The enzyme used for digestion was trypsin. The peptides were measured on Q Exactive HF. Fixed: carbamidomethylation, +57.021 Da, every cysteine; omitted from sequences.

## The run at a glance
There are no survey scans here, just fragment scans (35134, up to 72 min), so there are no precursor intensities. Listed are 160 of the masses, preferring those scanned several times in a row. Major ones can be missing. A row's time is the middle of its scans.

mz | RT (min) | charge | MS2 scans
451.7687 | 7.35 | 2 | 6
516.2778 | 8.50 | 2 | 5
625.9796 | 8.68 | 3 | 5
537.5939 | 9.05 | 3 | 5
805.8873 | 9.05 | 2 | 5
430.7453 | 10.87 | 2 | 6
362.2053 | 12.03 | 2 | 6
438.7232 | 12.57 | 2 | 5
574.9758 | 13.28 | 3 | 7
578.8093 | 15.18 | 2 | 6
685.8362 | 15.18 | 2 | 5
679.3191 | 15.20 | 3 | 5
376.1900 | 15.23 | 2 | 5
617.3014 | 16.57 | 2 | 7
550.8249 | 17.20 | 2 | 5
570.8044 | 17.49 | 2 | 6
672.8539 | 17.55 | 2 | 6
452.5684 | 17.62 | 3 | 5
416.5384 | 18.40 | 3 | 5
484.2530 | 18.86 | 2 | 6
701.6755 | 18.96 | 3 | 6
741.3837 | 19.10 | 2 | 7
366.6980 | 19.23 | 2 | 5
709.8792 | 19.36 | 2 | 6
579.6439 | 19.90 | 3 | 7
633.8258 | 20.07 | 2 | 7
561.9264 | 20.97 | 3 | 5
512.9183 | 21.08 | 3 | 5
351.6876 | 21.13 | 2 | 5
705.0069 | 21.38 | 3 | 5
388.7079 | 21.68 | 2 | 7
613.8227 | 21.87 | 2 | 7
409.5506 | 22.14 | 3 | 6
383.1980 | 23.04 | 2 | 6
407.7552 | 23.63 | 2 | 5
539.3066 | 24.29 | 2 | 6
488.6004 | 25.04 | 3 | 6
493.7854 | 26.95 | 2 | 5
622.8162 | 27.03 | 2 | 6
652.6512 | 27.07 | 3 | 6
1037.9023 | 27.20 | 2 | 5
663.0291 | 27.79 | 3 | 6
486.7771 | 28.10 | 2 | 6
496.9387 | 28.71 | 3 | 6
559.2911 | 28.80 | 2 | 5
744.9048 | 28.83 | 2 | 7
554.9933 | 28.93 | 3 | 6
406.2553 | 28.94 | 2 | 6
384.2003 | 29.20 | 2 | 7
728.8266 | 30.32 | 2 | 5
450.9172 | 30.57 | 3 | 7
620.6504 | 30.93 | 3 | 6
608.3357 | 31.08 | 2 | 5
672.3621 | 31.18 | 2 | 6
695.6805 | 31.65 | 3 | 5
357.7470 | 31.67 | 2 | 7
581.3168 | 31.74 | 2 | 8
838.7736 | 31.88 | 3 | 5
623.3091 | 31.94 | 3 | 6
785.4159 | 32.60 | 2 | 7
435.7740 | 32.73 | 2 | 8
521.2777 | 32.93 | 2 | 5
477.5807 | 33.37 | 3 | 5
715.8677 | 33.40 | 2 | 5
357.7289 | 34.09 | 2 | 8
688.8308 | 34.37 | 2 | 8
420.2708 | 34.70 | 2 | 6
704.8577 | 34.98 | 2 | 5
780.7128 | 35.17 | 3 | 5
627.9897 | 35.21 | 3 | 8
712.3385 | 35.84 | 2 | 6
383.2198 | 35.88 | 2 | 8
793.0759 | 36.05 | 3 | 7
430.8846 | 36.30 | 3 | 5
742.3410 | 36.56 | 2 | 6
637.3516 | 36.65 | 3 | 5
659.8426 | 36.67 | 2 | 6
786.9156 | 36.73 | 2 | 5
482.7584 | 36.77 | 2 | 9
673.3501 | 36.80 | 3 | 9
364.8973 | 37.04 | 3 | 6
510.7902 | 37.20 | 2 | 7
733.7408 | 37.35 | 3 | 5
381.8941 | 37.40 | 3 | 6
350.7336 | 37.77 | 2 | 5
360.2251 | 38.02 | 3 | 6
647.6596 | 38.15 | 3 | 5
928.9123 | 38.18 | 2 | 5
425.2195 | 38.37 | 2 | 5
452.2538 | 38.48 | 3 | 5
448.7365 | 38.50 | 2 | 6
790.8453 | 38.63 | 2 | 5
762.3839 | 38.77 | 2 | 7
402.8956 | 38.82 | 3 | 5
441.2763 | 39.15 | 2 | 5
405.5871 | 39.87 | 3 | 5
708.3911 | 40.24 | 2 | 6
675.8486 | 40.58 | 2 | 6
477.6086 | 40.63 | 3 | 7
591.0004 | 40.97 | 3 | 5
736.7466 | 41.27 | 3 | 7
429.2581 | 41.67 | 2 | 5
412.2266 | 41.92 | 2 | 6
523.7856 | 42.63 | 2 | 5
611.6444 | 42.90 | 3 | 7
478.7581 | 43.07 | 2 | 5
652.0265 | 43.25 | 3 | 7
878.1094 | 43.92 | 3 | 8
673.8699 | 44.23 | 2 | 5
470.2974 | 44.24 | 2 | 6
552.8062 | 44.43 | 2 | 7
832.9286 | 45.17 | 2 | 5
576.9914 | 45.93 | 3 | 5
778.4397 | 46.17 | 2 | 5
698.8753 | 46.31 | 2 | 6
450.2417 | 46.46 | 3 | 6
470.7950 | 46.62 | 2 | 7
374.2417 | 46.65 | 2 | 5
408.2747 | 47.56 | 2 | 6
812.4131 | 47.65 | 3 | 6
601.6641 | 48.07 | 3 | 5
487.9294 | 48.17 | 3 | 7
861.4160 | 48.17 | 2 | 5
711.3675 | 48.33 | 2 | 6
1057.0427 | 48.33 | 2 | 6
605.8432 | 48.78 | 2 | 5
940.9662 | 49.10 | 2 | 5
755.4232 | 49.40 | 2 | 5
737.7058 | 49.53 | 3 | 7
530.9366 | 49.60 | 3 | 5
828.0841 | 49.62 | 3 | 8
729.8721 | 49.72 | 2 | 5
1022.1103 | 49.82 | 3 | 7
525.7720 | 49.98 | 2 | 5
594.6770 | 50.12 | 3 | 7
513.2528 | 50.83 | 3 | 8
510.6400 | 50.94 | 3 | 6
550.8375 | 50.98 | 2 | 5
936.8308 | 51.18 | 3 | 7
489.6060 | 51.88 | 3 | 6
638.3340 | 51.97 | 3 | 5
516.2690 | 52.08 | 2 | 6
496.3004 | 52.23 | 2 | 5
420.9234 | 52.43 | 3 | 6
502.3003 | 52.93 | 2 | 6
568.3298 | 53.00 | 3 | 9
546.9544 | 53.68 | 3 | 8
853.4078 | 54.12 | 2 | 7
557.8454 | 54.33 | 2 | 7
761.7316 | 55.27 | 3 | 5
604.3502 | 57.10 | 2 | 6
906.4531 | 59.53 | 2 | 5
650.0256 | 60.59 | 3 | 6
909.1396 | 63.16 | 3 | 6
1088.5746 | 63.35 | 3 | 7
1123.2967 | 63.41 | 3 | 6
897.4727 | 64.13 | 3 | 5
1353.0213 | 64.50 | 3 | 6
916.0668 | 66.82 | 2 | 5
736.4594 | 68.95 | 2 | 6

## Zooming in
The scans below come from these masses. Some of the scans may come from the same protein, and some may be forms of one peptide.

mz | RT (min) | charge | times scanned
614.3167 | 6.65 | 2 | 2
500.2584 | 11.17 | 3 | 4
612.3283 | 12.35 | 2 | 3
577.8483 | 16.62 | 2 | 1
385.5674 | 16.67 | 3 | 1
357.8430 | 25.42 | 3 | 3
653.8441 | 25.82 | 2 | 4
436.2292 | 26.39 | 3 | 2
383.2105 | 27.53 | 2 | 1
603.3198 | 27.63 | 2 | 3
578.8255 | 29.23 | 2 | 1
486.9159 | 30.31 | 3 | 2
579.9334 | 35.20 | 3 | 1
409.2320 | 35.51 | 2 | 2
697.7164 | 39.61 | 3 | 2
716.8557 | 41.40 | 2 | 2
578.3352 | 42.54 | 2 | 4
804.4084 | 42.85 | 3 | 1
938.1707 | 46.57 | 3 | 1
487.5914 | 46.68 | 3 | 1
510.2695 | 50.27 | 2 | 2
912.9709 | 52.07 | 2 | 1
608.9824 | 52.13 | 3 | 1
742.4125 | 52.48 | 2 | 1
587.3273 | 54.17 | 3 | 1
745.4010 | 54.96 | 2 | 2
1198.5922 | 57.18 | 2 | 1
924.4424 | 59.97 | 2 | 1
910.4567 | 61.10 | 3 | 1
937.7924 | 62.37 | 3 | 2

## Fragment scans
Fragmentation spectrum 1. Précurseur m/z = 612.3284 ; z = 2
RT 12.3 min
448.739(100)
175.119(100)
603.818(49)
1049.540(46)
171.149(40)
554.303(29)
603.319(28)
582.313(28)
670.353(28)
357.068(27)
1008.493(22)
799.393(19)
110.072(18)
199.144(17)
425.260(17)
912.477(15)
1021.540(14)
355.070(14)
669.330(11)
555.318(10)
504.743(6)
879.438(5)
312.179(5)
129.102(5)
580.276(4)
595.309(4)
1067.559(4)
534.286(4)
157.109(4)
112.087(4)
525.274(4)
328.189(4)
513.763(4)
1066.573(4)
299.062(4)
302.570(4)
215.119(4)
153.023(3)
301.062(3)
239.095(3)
Rank 1: VVEARDELHR
Certainty: confident
Other contenders: none
Annotation: 175.12 [y1] | 312.18 [y2] | 425.26 [y3] | 554.30 [y4] | 669.33 [y5] | 448.74 [y7 2+] | 199.14 [b2] | 328.19 [b3] | 555.32 [b5] | 670.35 [b6] | 799.39 [b7] | 912.48 [b8] | 1049.54 [b9] | 525.27 [b9 2+] | 157.11 [y1-H2O] | 879.44 [y7-NH3] | 1008.49 [y8-NH3] | 504.74 [y8-NH3 2+] | 171.15 [a2] | 1021.54 [a9] | 603.32 [parent-H2O 2+] | 603.82 [parent-NH3 2+] | 110.07 [imm(H)] | 112.09 [imm(R-NH3)]

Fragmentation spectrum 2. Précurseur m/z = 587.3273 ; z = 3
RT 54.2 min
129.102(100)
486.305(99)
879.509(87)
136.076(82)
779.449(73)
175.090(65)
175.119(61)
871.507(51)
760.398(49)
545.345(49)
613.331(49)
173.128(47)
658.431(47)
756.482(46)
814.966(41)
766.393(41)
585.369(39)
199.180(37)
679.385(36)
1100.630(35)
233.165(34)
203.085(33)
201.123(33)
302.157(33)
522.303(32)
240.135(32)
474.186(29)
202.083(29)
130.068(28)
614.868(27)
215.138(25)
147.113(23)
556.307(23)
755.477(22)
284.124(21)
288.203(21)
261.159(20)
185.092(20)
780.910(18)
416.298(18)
Rank 1: unidentified

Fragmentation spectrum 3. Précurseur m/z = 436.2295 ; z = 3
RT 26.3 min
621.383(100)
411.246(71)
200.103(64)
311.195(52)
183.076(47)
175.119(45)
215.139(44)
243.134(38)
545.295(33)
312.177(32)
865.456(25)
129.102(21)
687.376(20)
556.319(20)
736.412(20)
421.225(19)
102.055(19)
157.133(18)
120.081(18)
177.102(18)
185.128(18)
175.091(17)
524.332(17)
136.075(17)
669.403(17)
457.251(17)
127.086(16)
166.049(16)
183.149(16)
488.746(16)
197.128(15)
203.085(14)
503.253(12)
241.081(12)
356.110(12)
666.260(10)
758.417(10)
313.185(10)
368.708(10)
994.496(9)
Rank 1: not identified

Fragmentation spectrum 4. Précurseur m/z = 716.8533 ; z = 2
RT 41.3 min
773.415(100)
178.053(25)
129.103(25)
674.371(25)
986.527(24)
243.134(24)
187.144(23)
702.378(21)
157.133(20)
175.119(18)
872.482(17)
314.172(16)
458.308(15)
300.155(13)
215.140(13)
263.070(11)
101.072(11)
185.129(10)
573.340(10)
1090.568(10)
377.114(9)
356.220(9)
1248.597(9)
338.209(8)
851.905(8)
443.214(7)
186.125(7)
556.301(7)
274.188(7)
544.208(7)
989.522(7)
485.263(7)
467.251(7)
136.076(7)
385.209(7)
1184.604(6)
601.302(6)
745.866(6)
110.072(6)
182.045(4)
Rank 1: ALDM(ox)NVAEDAIVR
Certainty: probable
Other contenders: none
Annotation: 175.12 [y1] | 274.19 [y2] | 458.31 [y4] | 573.34 [y5] | 702.38 [y6] | 773.42 [y7] | 872.48 [y8] | 986.53 [y9] | 1248.60 [y11] | 185.13 [b2] | 300.16 [b3] | 544.21 [b5-NH3] | 157.13 [a2] | 263.07 [internal DM(ox)] | 377.11 [internal DM(ox)N]

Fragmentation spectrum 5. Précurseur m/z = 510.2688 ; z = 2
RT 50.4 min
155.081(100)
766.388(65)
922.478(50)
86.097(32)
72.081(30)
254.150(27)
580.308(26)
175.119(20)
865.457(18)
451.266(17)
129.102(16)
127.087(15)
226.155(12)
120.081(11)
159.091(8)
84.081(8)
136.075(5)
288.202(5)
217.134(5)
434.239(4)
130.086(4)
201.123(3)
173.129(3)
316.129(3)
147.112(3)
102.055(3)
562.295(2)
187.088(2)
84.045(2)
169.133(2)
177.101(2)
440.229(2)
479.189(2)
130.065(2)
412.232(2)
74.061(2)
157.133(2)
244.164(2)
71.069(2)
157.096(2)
Rank 1: PGVWEYIR
Certainty: probable
Other contenders: PGVWEYLR (unlikely)
I/L variants: identical fragment masses.
Annotation for the first candidate: 175.12 [y1] | 288.20 [y2] | 451.27 [y3] | 580.31 [y4] | 766.39 [y5] | 865.46 [y6] | 922.48 [y7] | 155.08 [b2] | 254.15 [b3] | 440.23 [b4] | 434.24 [y3-NH3] | 562.30 [y4-H2O] | 127.09 [a2] | 226.16 [a3] | 412.23 [a4] | 129.10 [internal GV-CO] | 157.10 [internal GV] | 316.13 [internal WE] | 479.19 [internal WEY] | 72.08 [imm(V)] | 84.05 [imm(E-H2O)] | 86.10 [imm(L/I)] | 102.06 [imm(E)] | 136.08 [imm(Y)] | 159.09 [imm(W)]

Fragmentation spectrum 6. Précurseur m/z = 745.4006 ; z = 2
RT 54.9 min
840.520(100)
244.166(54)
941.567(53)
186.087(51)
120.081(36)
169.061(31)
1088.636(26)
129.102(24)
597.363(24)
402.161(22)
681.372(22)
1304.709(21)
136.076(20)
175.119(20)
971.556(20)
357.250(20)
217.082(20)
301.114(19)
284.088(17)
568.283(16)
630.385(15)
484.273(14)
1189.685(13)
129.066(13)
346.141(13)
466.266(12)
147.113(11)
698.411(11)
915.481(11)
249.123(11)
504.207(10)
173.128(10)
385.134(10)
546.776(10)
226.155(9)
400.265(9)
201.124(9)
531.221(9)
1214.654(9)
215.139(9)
Rank 1: GQDTFTPISSVLPK
Certainty: confident
Other contenders: none
Annotation: 147.11 [y1] | 244.17 [y2] | 357.25 [y3] | 630.39 [y6] | 840.52 [y8] | 941.57 [y9] | 1088.64 [y10] | 1189.69 [y11] | 1304.71 [y12] | 186.09 [b2] | 301.11 [b3] | 402.16 [b4] | 129.10 [y1-H2O] | 226.16 [y2-H2O] | 169.06 [b2-NH3] | 284.09 [b3-NH3] | 385.13 [b4-NH3] | 531.22 [b5-H2O] | 173.13 [internal IS-CO] | 201.12 [internal IS] | 217.08 [internal DT] | 249.12 [internal TF] | 484.27 [internal PISSV] | 597.36 [internal PISSVL] | 120.08 [imm(F)]

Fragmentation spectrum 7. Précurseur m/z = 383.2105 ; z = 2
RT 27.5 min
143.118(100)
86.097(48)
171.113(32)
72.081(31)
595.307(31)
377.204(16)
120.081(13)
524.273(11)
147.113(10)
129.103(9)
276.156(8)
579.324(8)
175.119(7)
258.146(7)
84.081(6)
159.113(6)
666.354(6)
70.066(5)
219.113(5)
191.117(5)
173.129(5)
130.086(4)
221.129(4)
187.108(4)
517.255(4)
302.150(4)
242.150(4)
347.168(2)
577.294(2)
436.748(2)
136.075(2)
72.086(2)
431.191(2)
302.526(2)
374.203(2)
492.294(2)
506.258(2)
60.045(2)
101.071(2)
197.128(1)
Rank 1: none found

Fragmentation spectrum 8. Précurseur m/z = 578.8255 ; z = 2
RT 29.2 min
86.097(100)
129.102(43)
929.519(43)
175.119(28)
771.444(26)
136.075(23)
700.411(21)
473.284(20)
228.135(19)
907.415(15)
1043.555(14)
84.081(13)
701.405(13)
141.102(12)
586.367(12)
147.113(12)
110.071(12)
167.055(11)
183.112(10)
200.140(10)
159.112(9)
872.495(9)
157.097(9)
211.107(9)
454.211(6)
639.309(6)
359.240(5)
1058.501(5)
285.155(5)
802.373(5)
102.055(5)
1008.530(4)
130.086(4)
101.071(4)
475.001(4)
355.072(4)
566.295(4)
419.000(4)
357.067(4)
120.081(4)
Rank 1: INGTANINAIR
Certainty: confident
Other contenders: none
Annotation: 175.12 [y1] | 359.24 [y3] | 473.28 [y4] | 586.37 [y5] | 700.41 [y6] | 771.44 [y7] | 872.50 [y8] | 929.52 [y9] | 1043.56 [y10] | 228.14 [b2] | 285.16 [b3] | 211.11 [b2-NH3] | 200.14 [a2] | 86.10 [imm(L/I)]

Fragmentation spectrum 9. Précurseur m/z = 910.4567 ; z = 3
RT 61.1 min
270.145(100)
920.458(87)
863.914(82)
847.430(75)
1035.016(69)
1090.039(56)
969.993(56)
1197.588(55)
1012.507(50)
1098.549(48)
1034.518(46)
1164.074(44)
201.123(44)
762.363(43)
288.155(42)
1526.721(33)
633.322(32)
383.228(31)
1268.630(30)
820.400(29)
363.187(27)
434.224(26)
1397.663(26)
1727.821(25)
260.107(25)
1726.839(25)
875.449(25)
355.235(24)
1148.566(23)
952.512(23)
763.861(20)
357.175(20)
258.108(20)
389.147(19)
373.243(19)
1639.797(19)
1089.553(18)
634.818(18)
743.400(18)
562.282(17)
Rank 1: SLEAQ(deam)FLVLSGKTSSSNDIEGKSSDK with an M+1 precursor
Certainty: possible
Other contenders: SLEAQFLVLSGKTSSSNDIEGKSSDK with an M+2 precursor (unlikely)
A deamidated peptide is hard to tell from a heavier isotope of the unmodified one.
Annotation for the first candidate: 1639.80 [y16] | 820.40 [y16 2+] | 1726.84 [y17] | 863.91 [y17 2+] | 920.46 [y18 2+] | 969.99 [y19 2+] | 201.12 [b2]

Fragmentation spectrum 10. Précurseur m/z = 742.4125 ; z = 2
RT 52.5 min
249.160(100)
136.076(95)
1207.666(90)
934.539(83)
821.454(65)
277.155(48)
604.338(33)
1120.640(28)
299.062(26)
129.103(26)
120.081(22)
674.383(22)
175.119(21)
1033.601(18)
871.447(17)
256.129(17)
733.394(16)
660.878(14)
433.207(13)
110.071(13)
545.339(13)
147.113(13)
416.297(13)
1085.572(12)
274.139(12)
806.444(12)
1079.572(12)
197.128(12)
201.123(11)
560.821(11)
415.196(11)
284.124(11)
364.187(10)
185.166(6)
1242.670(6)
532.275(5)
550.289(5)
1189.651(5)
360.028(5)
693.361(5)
Rank 1: none found

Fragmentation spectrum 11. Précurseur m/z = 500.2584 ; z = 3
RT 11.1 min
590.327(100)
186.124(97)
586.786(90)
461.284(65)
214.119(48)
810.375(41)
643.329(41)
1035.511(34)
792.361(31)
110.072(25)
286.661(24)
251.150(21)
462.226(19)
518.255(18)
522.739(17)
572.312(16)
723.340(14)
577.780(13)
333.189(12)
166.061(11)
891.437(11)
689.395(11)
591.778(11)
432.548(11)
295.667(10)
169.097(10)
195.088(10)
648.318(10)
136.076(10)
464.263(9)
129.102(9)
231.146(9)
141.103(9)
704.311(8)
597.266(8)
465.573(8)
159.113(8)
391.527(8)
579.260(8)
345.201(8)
Rank 1: NVIHGSDSVESARK
Certainty: confident
Other contenders: none
Annotation: 461.28 [y4] | 231.15 [y4 2+] | 590.33 [y5] | 295.67 [y5 2+] | 689.40 [y6] | 345.20 [y6 2+] | 1035.51 [y10] | 518.26 [y10 2+] | 586.79 [y11 2+] | 391.53 [y11 3+] | 643.33 [y12 2+] | 214.12 [b2] | 464.26 [b4] | 723.34 [b7] | 810.38 [b8] | 129.10 [y1-H2O] | 572.31 [y5-H2O] | 286.66 [y5-H2O 2+] | 577.78 [y11-H2O 2+] | 792.36 [b8-H2O] | 186.12 [a2] | 195.09 [internal HG] | 251.15 [internal IH] | 110.07 [imm(H)]

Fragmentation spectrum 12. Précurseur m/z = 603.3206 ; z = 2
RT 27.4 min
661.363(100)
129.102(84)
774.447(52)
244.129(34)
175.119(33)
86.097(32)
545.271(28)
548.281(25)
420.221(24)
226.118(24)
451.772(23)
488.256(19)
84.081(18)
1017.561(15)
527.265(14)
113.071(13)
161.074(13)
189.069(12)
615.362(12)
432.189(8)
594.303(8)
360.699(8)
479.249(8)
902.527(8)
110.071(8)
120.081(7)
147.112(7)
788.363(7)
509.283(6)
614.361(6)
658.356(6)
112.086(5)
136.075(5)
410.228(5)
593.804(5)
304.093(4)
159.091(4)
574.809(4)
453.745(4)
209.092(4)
Rank 1: GMDKILQSTGR
Certainty: confident
Other contenders: none
Annotation: 175.12 [y1] | 420.22 [y4] | 548.28 [y5] | 661.36 [y6] | 774.45 [y7] | 902.53 [y8] | 451.77 [y8 2+] | 1017.56 [y9] | 509.28 [y9 2+] | 574.81 [y10 2+] | 189.07 [b2] | 304.09 [b3] | 432.19 [b4] | 545.27 [b5] | 658.36 [b6] | 527.27 [b5-H2O] | 161.07 [a2] | 594.30 [parent-H2O 2+] | 244.13 [internal DK] | 84.08 [imm(K-NH3)] | 86.10 [imm(L/I)] | 112.09 [imm(R-NH3)]

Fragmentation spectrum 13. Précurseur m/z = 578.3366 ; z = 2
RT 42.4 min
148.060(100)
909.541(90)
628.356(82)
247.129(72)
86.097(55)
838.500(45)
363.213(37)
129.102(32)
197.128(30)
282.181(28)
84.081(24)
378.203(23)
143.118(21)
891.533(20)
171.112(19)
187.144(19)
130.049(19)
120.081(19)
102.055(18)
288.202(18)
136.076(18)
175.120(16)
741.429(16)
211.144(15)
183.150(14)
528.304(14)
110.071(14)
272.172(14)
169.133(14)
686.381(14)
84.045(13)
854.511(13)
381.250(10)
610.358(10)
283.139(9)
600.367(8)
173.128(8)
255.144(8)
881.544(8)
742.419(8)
Rank 1: KLAESVPLAVE
Certainty: confident
Other contenders: none
Annotation: 148.06 [y1] | 247.13 [y2] | 528.30 [y5] | 363.21 [b7 2+] | 838.50 [b8] | 909.54 [b9] | 130.05 [y1-H2O] | 610.36 [b6-H2O] | 891.53 [b9-H2O] | 881.54 [a9] | 143.12 [internal AV-CO] | 169.13 [internal VP-CO] | 171.11 [internal AV] | 183.15 [internal PL-CO] | 197.13 [internal VP] | 211.14 [internal PL] | 282.18 [internal PLA] | 381.25 [internal VPLA] | 84.05 [imm(E-H2O)] | 84.08 [imm(K-NH3)] | 86.10 [imm(L/I)] | 102.06 [imm(E)]

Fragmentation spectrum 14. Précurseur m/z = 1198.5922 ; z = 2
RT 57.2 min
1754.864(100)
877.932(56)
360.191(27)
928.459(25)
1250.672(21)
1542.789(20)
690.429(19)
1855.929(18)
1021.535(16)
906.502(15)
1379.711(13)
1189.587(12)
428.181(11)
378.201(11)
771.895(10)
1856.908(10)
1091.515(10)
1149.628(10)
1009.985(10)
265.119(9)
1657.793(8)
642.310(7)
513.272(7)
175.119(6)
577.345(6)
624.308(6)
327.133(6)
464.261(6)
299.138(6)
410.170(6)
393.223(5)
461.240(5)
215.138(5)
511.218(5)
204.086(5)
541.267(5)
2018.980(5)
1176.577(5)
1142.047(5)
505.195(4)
Rank 1: LTYYTPDYETKDTDILAAFR
Certainty: confident
Other contenders: none
Annotation: 175.12 [y1] | 393.22 [y3] | 464.26 [y4] | 577.35 [y5] | 690.43 [y6] | 906.50 [y8] | 1021.54 [y9] | 1149.63 [y10] | 1250.67 [y11] | 1379.71 [y12] | 1542.79 [y13] | 771.90 [y13 2+] | 1657.79 [y14] | 1754.86 [y15] | 877.93 [y15 2+] | 1855.93 [y16] | 928.46 [y16 2+] | 2018.98 [y17] | 1009.99 [y17 2+] | 1091.52 [y18 2+] | 1142.05 [y19 2+] | 215.14 [b2] | 378.20 [b3] | 541.27 [b4] | 642.31 [b5] | 360.19 [b3-H2O] | 624.31 [b5-H2O] | 513.27 [a4] | 1189.59 [parent-H2O 2+] | 265.12 [internal TY] | 299.14 [internal YY-CO] | 327.13 [internal YY] | 410.17 [internal TYY-H2O] | 428.18 [internal TYY] | 505.20 [internal PDYE]

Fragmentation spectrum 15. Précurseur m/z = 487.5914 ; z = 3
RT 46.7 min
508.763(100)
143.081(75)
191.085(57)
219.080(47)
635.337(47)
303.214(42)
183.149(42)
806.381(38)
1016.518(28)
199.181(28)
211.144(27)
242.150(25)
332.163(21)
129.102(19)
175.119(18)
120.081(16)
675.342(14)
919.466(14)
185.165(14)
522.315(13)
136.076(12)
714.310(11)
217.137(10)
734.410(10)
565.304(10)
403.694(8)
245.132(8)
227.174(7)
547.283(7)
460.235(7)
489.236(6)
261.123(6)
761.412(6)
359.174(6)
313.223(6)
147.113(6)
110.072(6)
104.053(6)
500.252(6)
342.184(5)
Rank 1: SMIIPLMQEDKR
Certainty: confident
Other contenders: none
Annotation: 175.12 [y1] | 303.21 [y2] | 547.28 [y4] | 675.34 [y5] | 806.38 [y6] | 403.69 [y6 2+] | 919.47 [y7] | 460.24 [y7 2+] | 1016.52 [y8] | 508.76 [y8 2+] | 565.30 [y9 2+] | 219.08 [b2] | 332.16 [b3] | 500.25 [y8-NH3 2+] | 191.09 [a2] | 183.15 [internal IP-CO] | 199.18 [internal II-CO] | 211.14 [internal IP] | 217.14 [internal MI-CO] | 227.17 [internal II] | 245.13 [internal MI] | 342.18 [internal PLM] | 714.31 [internal PLMQED] | 104.05 [imm(M)]

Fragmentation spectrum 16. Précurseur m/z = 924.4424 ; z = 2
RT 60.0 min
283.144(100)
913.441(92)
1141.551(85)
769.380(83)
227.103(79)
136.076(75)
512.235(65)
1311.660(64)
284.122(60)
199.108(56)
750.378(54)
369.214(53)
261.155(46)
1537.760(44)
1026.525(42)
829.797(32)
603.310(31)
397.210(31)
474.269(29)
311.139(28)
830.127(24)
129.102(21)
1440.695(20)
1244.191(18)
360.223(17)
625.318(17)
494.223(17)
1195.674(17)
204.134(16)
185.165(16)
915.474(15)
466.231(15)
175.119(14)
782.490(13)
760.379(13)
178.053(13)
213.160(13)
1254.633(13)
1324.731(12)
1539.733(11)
Rank 1: YFPEGIDIYFENVGGK
Certainty: confident
Other contenders: none
Annotation: 204.13 [y2] | 261.16 [y3] | 360.22 [y4] | 474.27 [y5] | 603.31 [y6] | 750.38 [y7] | 913.44 [y8] | 1026.53 [y9] | 1141.55 [y10] | 1254.63 [y11] | 1311.66 [y12] | 1440.70 [y13] | 1537.76 [y14] | 769.38 [y14 2+] | 311.14 [b2] | 129.10 [y1-H2O] | 760.38 [y14-H2O 2+] | 283.14 [a2] | 199.11 [internal PE-CO] | 227.10 [internal PE] | 284.12 [internal PEG] | 397.21 [internal PEGI] | 512.24 [internal PEGID] | 625.32 [internal PEGIDI] | 136.08 [imm(Y)]

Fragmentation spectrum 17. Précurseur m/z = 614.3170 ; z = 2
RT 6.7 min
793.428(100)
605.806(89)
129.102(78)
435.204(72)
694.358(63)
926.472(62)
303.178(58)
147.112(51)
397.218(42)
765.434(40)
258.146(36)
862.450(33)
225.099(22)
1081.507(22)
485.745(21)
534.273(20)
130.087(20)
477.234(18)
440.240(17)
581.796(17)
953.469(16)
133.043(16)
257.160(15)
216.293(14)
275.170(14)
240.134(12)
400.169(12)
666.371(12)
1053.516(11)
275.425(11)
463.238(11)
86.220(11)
Rank 1: SHDRVVVCQK
Certainty: confident
Other contenders: none
Annotation: 147.11 [y1] | 275.17 [y2] | 435.20 [y3] | 534.27 [y4] | 225.10 [b2] | 694.36 [b6] | 793.43 [b7] | 397.22 [b7 2+] | 953.47 [b8] | 477.23 [b8 2+] | 1081.51 [b9] | 129.10 [y1-H2O] | 130.09 [y1-NH3] | 257.16 [y2-H2O] | 258.15 [y2-NH3] | 666.37 [a6] | 765.43 [a7] | 1053.52 [a9] | 605.81 [parent-NH3 2+] | 133.04 [imm(C(cam))]

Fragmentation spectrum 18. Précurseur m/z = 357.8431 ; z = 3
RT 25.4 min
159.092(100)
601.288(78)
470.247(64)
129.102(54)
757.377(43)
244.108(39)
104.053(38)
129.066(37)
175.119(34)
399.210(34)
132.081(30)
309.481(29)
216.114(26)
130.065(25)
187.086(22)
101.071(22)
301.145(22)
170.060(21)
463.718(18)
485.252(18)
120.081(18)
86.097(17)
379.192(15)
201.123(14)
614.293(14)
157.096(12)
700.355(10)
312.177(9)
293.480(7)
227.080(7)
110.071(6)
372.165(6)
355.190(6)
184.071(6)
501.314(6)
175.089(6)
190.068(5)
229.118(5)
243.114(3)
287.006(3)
Rank 1: AGWGVMAHRS
Certainty: confident
Other contenders: none
Annotation: 399.21 [y3] | 470.25 [y4] | 601.29 [y5] | 301.15 [y5 2+] | 700.36 [y6] | 757.38 [y7] | 379.19 [y7 2+] | 129.07 [b2] | 372.17 [b4] | 463.72 [y8-NH3 2+] | 101.07 [a2] | 129.10 [internal GV-CO] | 157.10 [internal GV] | 216.11 [internal GW-CO] | 244.11 [internal GW] | 104.05 [imm(M)] | 110.07 [imm(H)] | 159.09 [imm(W)]

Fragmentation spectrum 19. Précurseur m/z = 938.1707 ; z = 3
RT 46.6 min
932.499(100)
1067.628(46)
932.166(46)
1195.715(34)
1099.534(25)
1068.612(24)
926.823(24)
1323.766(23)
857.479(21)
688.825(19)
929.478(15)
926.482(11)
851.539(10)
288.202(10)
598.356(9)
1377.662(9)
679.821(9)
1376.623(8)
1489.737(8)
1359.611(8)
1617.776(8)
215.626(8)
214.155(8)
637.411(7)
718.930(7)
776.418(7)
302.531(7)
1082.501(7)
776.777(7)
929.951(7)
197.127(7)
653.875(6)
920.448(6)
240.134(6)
Rank 1: QLEDGRTLADYNIQKESTLHLVLR
Certainty: possible
Other contenders: QLEDGRTLADYNIQKESTLHLVIR (possible)
I/L variants: identical fragment masses.
Annotation for the first candidate: 288.20 [y2] | 637.41 [y5] | 851.54 [y7] | 1067.63 [y9] | 1195.72 [y10] | 598.36 [y10 2+] | 1323.77 [y11] | 718.93 [y12 2+] | 857.48 [y14 2+] | 1099.53 [b10] | 1376.62 [b12] | 688.83 [b12 2+] | 1489.74 [b13] | 1617.78 [b14] | 653.88 [y11-NH3 2+] | 1082.50 [b10-NH3] | 1359.61 [b12-NH3] | 679.82 [b12-H2O 2+] | 214.16 [a2] | 932.17 [parent-H2O 3+] | 932.50 [parent-NH3 3+]

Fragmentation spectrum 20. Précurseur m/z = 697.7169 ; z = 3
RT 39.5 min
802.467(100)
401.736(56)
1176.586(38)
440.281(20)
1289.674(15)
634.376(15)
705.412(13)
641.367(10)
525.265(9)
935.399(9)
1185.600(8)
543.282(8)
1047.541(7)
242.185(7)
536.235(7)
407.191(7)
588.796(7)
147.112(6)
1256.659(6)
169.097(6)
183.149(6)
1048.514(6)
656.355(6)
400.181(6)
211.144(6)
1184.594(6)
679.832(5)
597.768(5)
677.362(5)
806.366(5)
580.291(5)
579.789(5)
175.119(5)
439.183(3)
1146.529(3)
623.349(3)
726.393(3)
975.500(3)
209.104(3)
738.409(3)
Rank 1: no confident match

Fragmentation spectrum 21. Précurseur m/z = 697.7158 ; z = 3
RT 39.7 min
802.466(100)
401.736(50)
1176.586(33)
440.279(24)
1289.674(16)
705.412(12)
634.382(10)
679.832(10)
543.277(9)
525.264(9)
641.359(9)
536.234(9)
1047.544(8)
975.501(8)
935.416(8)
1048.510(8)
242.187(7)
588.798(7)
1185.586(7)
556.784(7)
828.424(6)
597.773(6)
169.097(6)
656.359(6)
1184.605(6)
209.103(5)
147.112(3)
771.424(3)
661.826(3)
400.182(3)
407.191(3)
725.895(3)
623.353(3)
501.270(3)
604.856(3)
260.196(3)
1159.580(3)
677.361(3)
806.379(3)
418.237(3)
Rank 1: not identified

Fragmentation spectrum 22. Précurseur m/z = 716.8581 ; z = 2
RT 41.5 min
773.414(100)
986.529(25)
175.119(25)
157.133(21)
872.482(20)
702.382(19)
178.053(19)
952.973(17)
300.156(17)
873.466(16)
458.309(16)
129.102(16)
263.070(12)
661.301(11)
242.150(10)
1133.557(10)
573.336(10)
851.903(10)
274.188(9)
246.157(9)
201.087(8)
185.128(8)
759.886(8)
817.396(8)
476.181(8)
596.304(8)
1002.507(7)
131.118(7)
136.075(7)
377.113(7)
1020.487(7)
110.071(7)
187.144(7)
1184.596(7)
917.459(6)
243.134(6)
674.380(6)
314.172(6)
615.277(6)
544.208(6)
Same precursor as scan 4 and at about the same time. Shared peaks include scan 4's y1, y2, y4, y5, y6, y7, y8 and y9.
Rank 1: ALDM(ox)NVAEDAIVR
Certainty: confident
Other contenders: none
Annotation: 175.12 [y1] | 274.19 [y2] | 458.31 [y4] | 573.34 [y5] | 702.38 [y6] | 773.41 [y7] | 872.48 [y8] | 986.53 [y9] | 1133.56 [y10] | 185.13 [b2] | 300.16 [b3] | 1184.60 [y11-CH4SO] | 544.21 [b5-NH3] | 596.30 [b6-CH4SO] | 157.13 [a2] | 201.09 [internal AE] | 263.07 [internal DM(ox)] | 377.11 [internal DM(ox)N] | 476.18 [internal DM(ox)NV]

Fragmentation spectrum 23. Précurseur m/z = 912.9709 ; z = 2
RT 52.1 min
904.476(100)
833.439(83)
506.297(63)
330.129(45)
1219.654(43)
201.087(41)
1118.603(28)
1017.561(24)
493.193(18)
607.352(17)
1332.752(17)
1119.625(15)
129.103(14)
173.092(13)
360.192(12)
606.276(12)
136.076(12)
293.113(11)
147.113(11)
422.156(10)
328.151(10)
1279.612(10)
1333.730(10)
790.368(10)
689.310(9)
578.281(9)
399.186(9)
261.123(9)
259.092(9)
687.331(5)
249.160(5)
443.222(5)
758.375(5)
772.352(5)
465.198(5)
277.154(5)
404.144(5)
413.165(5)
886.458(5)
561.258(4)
Rank 1: AEEYLTTIAPETPYVK
Certainty: confident
Other contenders: none
Annotation: 147.11 [y1] | 506.30 [y4] | 833.44 [y7] | 904.48 [y8] | 1017.56 [y9] | 1118.60 [y10] | 1219.65 [y11] | 201.09 [b2] | 330.13 [b3] | 493.19 [b4] | 606.28 [b5] | 129.10 [y1-H2O] | 886.46 [y8-H2O] | 689.31 [b6-H2O] | 790.37 [b7-H2O] | 173.09 [a2] | 465.20 [a4] | 578.28 [a5] | 249.16 [internal YL-CO] | 259.09 [internal EE] | 261.12 [internal PY] | 277.15 [internal YL] | 293.11 [internal EY] | 328.15 [internal PET] | 360.19 [internal PYV] | 399.19 [internal APET] | 404.14 [internal EEY-H2O] | 422.16 [internal EEY] | 687.33 [internal PETPYV] | 136.08 [imm(Y)]

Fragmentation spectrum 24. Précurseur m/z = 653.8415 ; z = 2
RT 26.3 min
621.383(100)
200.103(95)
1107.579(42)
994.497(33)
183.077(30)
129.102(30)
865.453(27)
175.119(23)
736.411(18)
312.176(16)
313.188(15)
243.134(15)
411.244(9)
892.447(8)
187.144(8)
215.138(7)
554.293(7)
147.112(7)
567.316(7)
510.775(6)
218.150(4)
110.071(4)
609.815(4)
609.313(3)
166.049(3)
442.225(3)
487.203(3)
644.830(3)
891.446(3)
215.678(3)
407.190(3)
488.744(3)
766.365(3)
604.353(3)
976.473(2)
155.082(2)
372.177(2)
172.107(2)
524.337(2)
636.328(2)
Rank 1: no peptide assigned

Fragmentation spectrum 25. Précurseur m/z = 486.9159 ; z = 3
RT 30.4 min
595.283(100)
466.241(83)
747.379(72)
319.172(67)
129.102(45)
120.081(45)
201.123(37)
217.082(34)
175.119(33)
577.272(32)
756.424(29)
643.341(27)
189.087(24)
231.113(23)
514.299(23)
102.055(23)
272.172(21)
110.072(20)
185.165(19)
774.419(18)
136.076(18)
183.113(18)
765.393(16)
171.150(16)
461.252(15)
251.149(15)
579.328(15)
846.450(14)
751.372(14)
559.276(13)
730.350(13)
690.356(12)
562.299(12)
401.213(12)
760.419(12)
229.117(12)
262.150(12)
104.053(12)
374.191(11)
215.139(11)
Rank 1: EVLHTQGVEFGSR
Certainty: confident
Other contenders: none
Annotation: 175.12 [y1] | 262.15 [y2] | 319.17 [y3] | 466.24 [y4] | 595.28 [y5] | 751.37 [y7] | 559.28 [y10 2+] | 229.12 [b2] | 765.39 [b7] | 577.27 [y5-H2O] | 461.25 [b4-H2O] | 562.30 [b5-H2O] | 690.36 [b6-H2O] | 747.38 [b7-H2O] | 374.19 [b7-H2O 2+] | 846.45 [b8-H2O] | 102.06 [a1] | 201.12 [a2] | 251.15 [internal LH] | 110.07 [imm(H)] | 120.08 [imm(F)]

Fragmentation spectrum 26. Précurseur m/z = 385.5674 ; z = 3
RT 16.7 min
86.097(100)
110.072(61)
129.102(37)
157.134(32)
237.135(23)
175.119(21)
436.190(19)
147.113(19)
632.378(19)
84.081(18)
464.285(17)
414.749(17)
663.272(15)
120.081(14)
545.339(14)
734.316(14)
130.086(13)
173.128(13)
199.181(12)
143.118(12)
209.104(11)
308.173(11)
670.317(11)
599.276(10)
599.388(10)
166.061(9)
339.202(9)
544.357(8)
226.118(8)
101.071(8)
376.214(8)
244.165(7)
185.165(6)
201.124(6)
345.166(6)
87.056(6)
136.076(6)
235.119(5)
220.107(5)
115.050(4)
Rank 1: GGIVTQVKQPK
Certainty: confident
Other contenders: none
Annotation: 147.11 [y1] | 244.17 [y2] | 599.39 [y5] | 414.75 [y7 2+] | 464.29 [y8 2+] | 115.05 [b2] | 129.10 [y1-H2O] | 130.09 [y1-NH3] | 87.06 [a2] | 84.08 [imm(K-NH3)] | 86.10 [imm(L/I)] | 101.07 [imm(Q)]

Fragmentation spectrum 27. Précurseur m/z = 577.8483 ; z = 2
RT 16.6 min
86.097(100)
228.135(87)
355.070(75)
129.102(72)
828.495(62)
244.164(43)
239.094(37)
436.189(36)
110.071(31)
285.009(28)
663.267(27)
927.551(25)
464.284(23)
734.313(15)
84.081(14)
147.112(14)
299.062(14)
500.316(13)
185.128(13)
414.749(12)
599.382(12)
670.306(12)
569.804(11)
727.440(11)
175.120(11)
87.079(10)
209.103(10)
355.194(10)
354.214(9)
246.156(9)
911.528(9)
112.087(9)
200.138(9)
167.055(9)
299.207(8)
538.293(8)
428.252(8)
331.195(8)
Same neutral mass as scan 26, at another charge and at about the same time. The peaks in common include that scan's y1, y2, y5, y7 2+ and y8 2+.
Rank 1: GGIVTQVKQPK
Certainty: confident
Other contenders: none
Annotation: 147.11 [y1] | 244.16 [y2] | 500.32 [y4] | 599.38 [y5] | 727.44 [y6] | 828.50 [y7] | 414.75 [y7 2+] | 927.55 [y8] | 464.28 [y8 2+] | 228.14 [b3] | 428.25 [b5] | 911.53 [b9] | 129.10 [y1-H2O] | 354.21 [y3-H2O] | 355.19 [y3-NH3] | 538.29 [b6-H2O] | 200.14 [a3] | 84.08 [imm(K-NH3)] | 86.10 [imm(L/I)]

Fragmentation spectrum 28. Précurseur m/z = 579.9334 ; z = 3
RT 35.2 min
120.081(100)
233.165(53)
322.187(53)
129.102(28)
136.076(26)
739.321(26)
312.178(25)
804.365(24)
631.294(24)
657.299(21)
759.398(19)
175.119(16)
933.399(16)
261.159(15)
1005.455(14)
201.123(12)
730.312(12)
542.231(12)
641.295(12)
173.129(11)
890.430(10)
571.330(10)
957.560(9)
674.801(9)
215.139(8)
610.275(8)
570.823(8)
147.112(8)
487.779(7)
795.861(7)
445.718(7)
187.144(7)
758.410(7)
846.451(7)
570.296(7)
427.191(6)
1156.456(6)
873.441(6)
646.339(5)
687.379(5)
Rank 1: FLEEDVDMKGHDFR
Certainty: confident
Other contenders: none
Annotation: 175.12 [y1] | 322.19 [y2] | 631.29 [y5] | 890.43 [y7] | 445.72 [y7 2+] | 1005.46 [y8] | 610.28 [y10 2+] | 674.80 [y11 2+] | 739.32 [y12 2+] | 795.86 [y13 2+] | 261.16 [b2] | 730.31 [y12-H2O 2+] | 233.17 [a2] | 120.08 [imm(F)]
Apparently also in the isolation window: HGYIGEFEYVDDHR, charge 3, m/z 579.59; its peaks: 312.18 [y2] | 542.23 [y4] | 641.30 [y5] | 657.30 [b6] | 804.37 [b7] | 933.40 [y7]

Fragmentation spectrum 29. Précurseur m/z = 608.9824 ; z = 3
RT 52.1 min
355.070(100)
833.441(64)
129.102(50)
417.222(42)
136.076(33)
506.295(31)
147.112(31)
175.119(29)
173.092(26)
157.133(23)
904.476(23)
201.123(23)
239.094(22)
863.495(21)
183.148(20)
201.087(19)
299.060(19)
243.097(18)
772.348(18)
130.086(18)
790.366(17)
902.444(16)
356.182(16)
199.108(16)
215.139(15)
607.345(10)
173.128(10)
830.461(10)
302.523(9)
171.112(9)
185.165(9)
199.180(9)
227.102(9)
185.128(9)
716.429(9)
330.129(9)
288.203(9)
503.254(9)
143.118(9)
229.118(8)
Same neutral mass as scan 23, in a different charge state and at about the same time. Shared peaks include that scan's b2, b3, y1, y4, y7 and y8.
Rank 1: AEEYLTTIAPETPYVK
Certainty: probable
Other contenders: none
Annotation: 147.11 [y1] | 506.30 [y4] | 607.35 [y5] | 833.44 [y7] | 417.22 [y7 2+] | 904.48 [y8] | 201.09 [b2] | 330.13 [b3] | 129.10 [y1-H2O] | 130.09 [y1-NH3] | 790.37 [b7-H2O] | 173.09 [a2] | 136.08 [imm(Y)]

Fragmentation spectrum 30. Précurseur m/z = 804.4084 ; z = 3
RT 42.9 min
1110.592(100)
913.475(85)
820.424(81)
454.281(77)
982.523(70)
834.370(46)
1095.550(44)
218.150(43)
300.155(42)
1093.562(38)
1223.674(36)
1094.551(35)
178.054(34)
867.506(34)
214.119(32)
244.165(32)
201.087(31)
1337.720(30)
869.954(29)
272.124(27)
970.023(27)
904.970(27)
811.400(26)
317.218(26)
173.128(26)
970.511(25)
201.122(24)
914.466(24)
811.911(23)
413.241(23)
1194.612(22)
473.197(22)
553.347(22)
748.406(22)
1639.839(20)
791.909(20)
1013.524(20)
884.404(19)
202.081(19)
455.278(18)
Rank 1: GDVNTVSVGSGTNIQDNSLVHVAK
Certainty: confident
Other contenders: none
Annotation: 218.15 [y2] | 317.22 [y3] | 454.28 [y4] | 553.35 [y5] | 867.51 [y8] | 982.52 [y9] | 1110.59 [y10] | 1223.67 [y11] | 1337.72 [y12] | 791.91 [y15 2+] | 1639.84 [y16] | 820.42 [y16 2+] | 869.95 [y17 2+] | 913.48 [y18 2+] | 1013.52 [y20 2+] | 272.12 [b3] | 201.12 [y2-NH3] | 1093.56 [y10-NH3] | 811.91 [y16-NH3 2+] | 811.40 [b9-H2O] | 202.08 [internal NS] | 214.12 [internal VN]

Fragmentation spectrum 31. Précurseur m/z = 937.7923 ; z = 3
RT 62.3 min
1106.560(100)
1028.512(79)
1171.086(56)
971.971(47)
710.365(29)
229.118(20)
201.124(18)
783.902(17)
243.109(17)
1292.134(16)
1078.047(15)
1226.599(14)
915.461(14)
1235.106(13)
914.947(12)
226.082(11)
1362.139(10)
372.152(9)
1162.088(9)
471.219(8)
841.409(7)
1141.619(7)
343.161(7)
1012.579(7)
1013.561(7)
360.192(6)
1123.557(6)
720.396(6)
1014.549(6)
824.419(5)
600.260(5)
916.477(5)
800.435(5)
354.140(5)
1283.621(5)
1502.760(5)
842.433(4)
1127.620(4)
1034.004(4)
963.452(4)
Rank 1: VENQEGVLNFDEILRETDAFM(ox)VAR
Certainty: possible
Other contenders: VENQEGVINFDEILRETDAFM(ox)VAR (possible)
I/L variants: identical fragment masses.
Annotation for the first candidate: 710.37 [y6] | 783.90 [y13 2+] | 841.41 [y14 2+] | 914.95 [y15 2+] | 971.97 [y16 2+] | 1028.51 [y17 2+] | 1078.05 [y18 2+] | 1106.56 [y19 2+] | 1171.09 [y20 2+] | 1235.11 [y21 2+] | 1292.13 [y22 2+] | 229.12 [b2] | 343.16 [b3] | 471.22 [b4] | 600.26 [b5] | 1283.62 [b22 2+] | 963.45 [y16-NH3 2+] | 1226.60 [y21-NH3 2+] | 201.12 [a2] | 243.11 [internal NQ] | 354.14 [internal ENQ-H2O] | 372.15 [internal ENQ]

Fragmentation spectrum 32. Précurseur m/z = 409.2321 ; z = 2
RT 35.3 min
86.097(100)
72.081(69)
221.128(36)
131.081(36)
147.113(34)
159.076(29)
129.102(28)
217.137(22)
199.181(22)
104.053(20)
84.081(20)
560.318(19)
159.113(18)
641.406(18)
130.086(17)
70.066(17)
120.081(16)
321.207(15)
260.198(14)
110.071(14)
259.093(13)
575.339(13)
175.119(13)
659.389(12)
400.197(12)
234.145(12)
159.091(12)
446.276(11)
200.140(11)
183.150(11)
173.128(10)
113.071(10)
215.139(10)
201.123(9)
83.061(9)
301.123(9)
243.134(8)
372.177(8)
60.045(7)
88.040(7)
Rank 1: ASVNWLK
Certainty: probable
Other contenders: none
Annotation: 147.11 [y1] | 260.20 [y2] | 446.28 [y3] | 560.32 [y4] | 659.39 [y5] | 159.08 [b2] | 129.10 [y1-H2O] | 130.09 [y1-NH3] | 131.08 [a2] | 400.20 [internal VNW] | 60.05 [imm(S)] | 72.08 [imm(V)] | 84.08 [imm(K-NH3)] | 86.10 [imm(L/I)] | 159.09 [imm(W)]

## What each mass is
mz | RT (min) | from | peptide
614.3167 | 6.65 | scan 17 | SHDRVVVCQK
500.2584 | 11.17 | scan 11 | NVIHGSDSVESARK
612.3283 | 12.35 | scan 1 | VVEARDELHR
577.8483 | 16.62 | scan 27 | GGIVTQVKQPK
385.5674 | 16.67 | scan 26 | GGIVTQVKQPK
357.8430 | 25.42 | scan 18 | AGWGVMAHRS
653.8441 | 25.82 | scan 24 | no label
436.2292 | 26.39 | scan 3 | no label
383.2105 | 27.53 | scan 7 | no label
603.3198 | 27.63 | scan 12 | GMDKILQSTGR
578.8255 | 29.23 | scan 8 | INGTANINAIR
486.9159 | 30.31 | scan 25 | EVLHTQGVEFGSR
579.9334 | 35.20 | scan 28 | FLEEDVDMKGHDFR
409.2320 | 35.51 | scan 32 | ASVNWLK
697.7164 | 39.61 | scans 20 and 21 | no label
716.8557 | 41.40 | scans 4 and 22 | ALDM(ox)NVAEDAIVR
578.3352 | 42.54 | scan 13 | KLAESVPLAVE
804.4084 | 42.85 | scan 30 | GDVNTVSVGSGTNIQDNSLVHVAK
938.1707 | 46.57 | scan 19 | QLEDGRTLADYNIQKESTLHLVLR (I or L uncertain)
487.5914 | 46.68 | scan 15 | SMIIPLMQEDKR
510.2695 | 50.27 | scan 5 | PGVWEYIR
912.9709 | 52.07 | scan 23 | AEEYLTTIAPETPYVK
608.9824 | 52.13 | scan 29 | AEEYLTTIAPETPYVK
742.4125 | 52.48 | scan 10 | no label
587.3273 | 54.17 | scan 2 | no label
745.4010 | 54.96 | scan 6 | GQDTFTPISSVLPK
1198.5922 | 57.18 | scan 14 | LTYYTPDYETKDTDILAAFR
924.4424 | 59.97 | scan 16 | YFPEGIDIYFENVGGK
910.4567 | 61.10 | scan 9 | SLEAQ(deam)FLVLSGKTSSSNDIEGKSSDK with an M+1 precursor (only a guess)
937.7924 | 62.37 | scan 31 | VENQEGVLNFDEILRETDAFM(ox)VAR (I or L uncertain)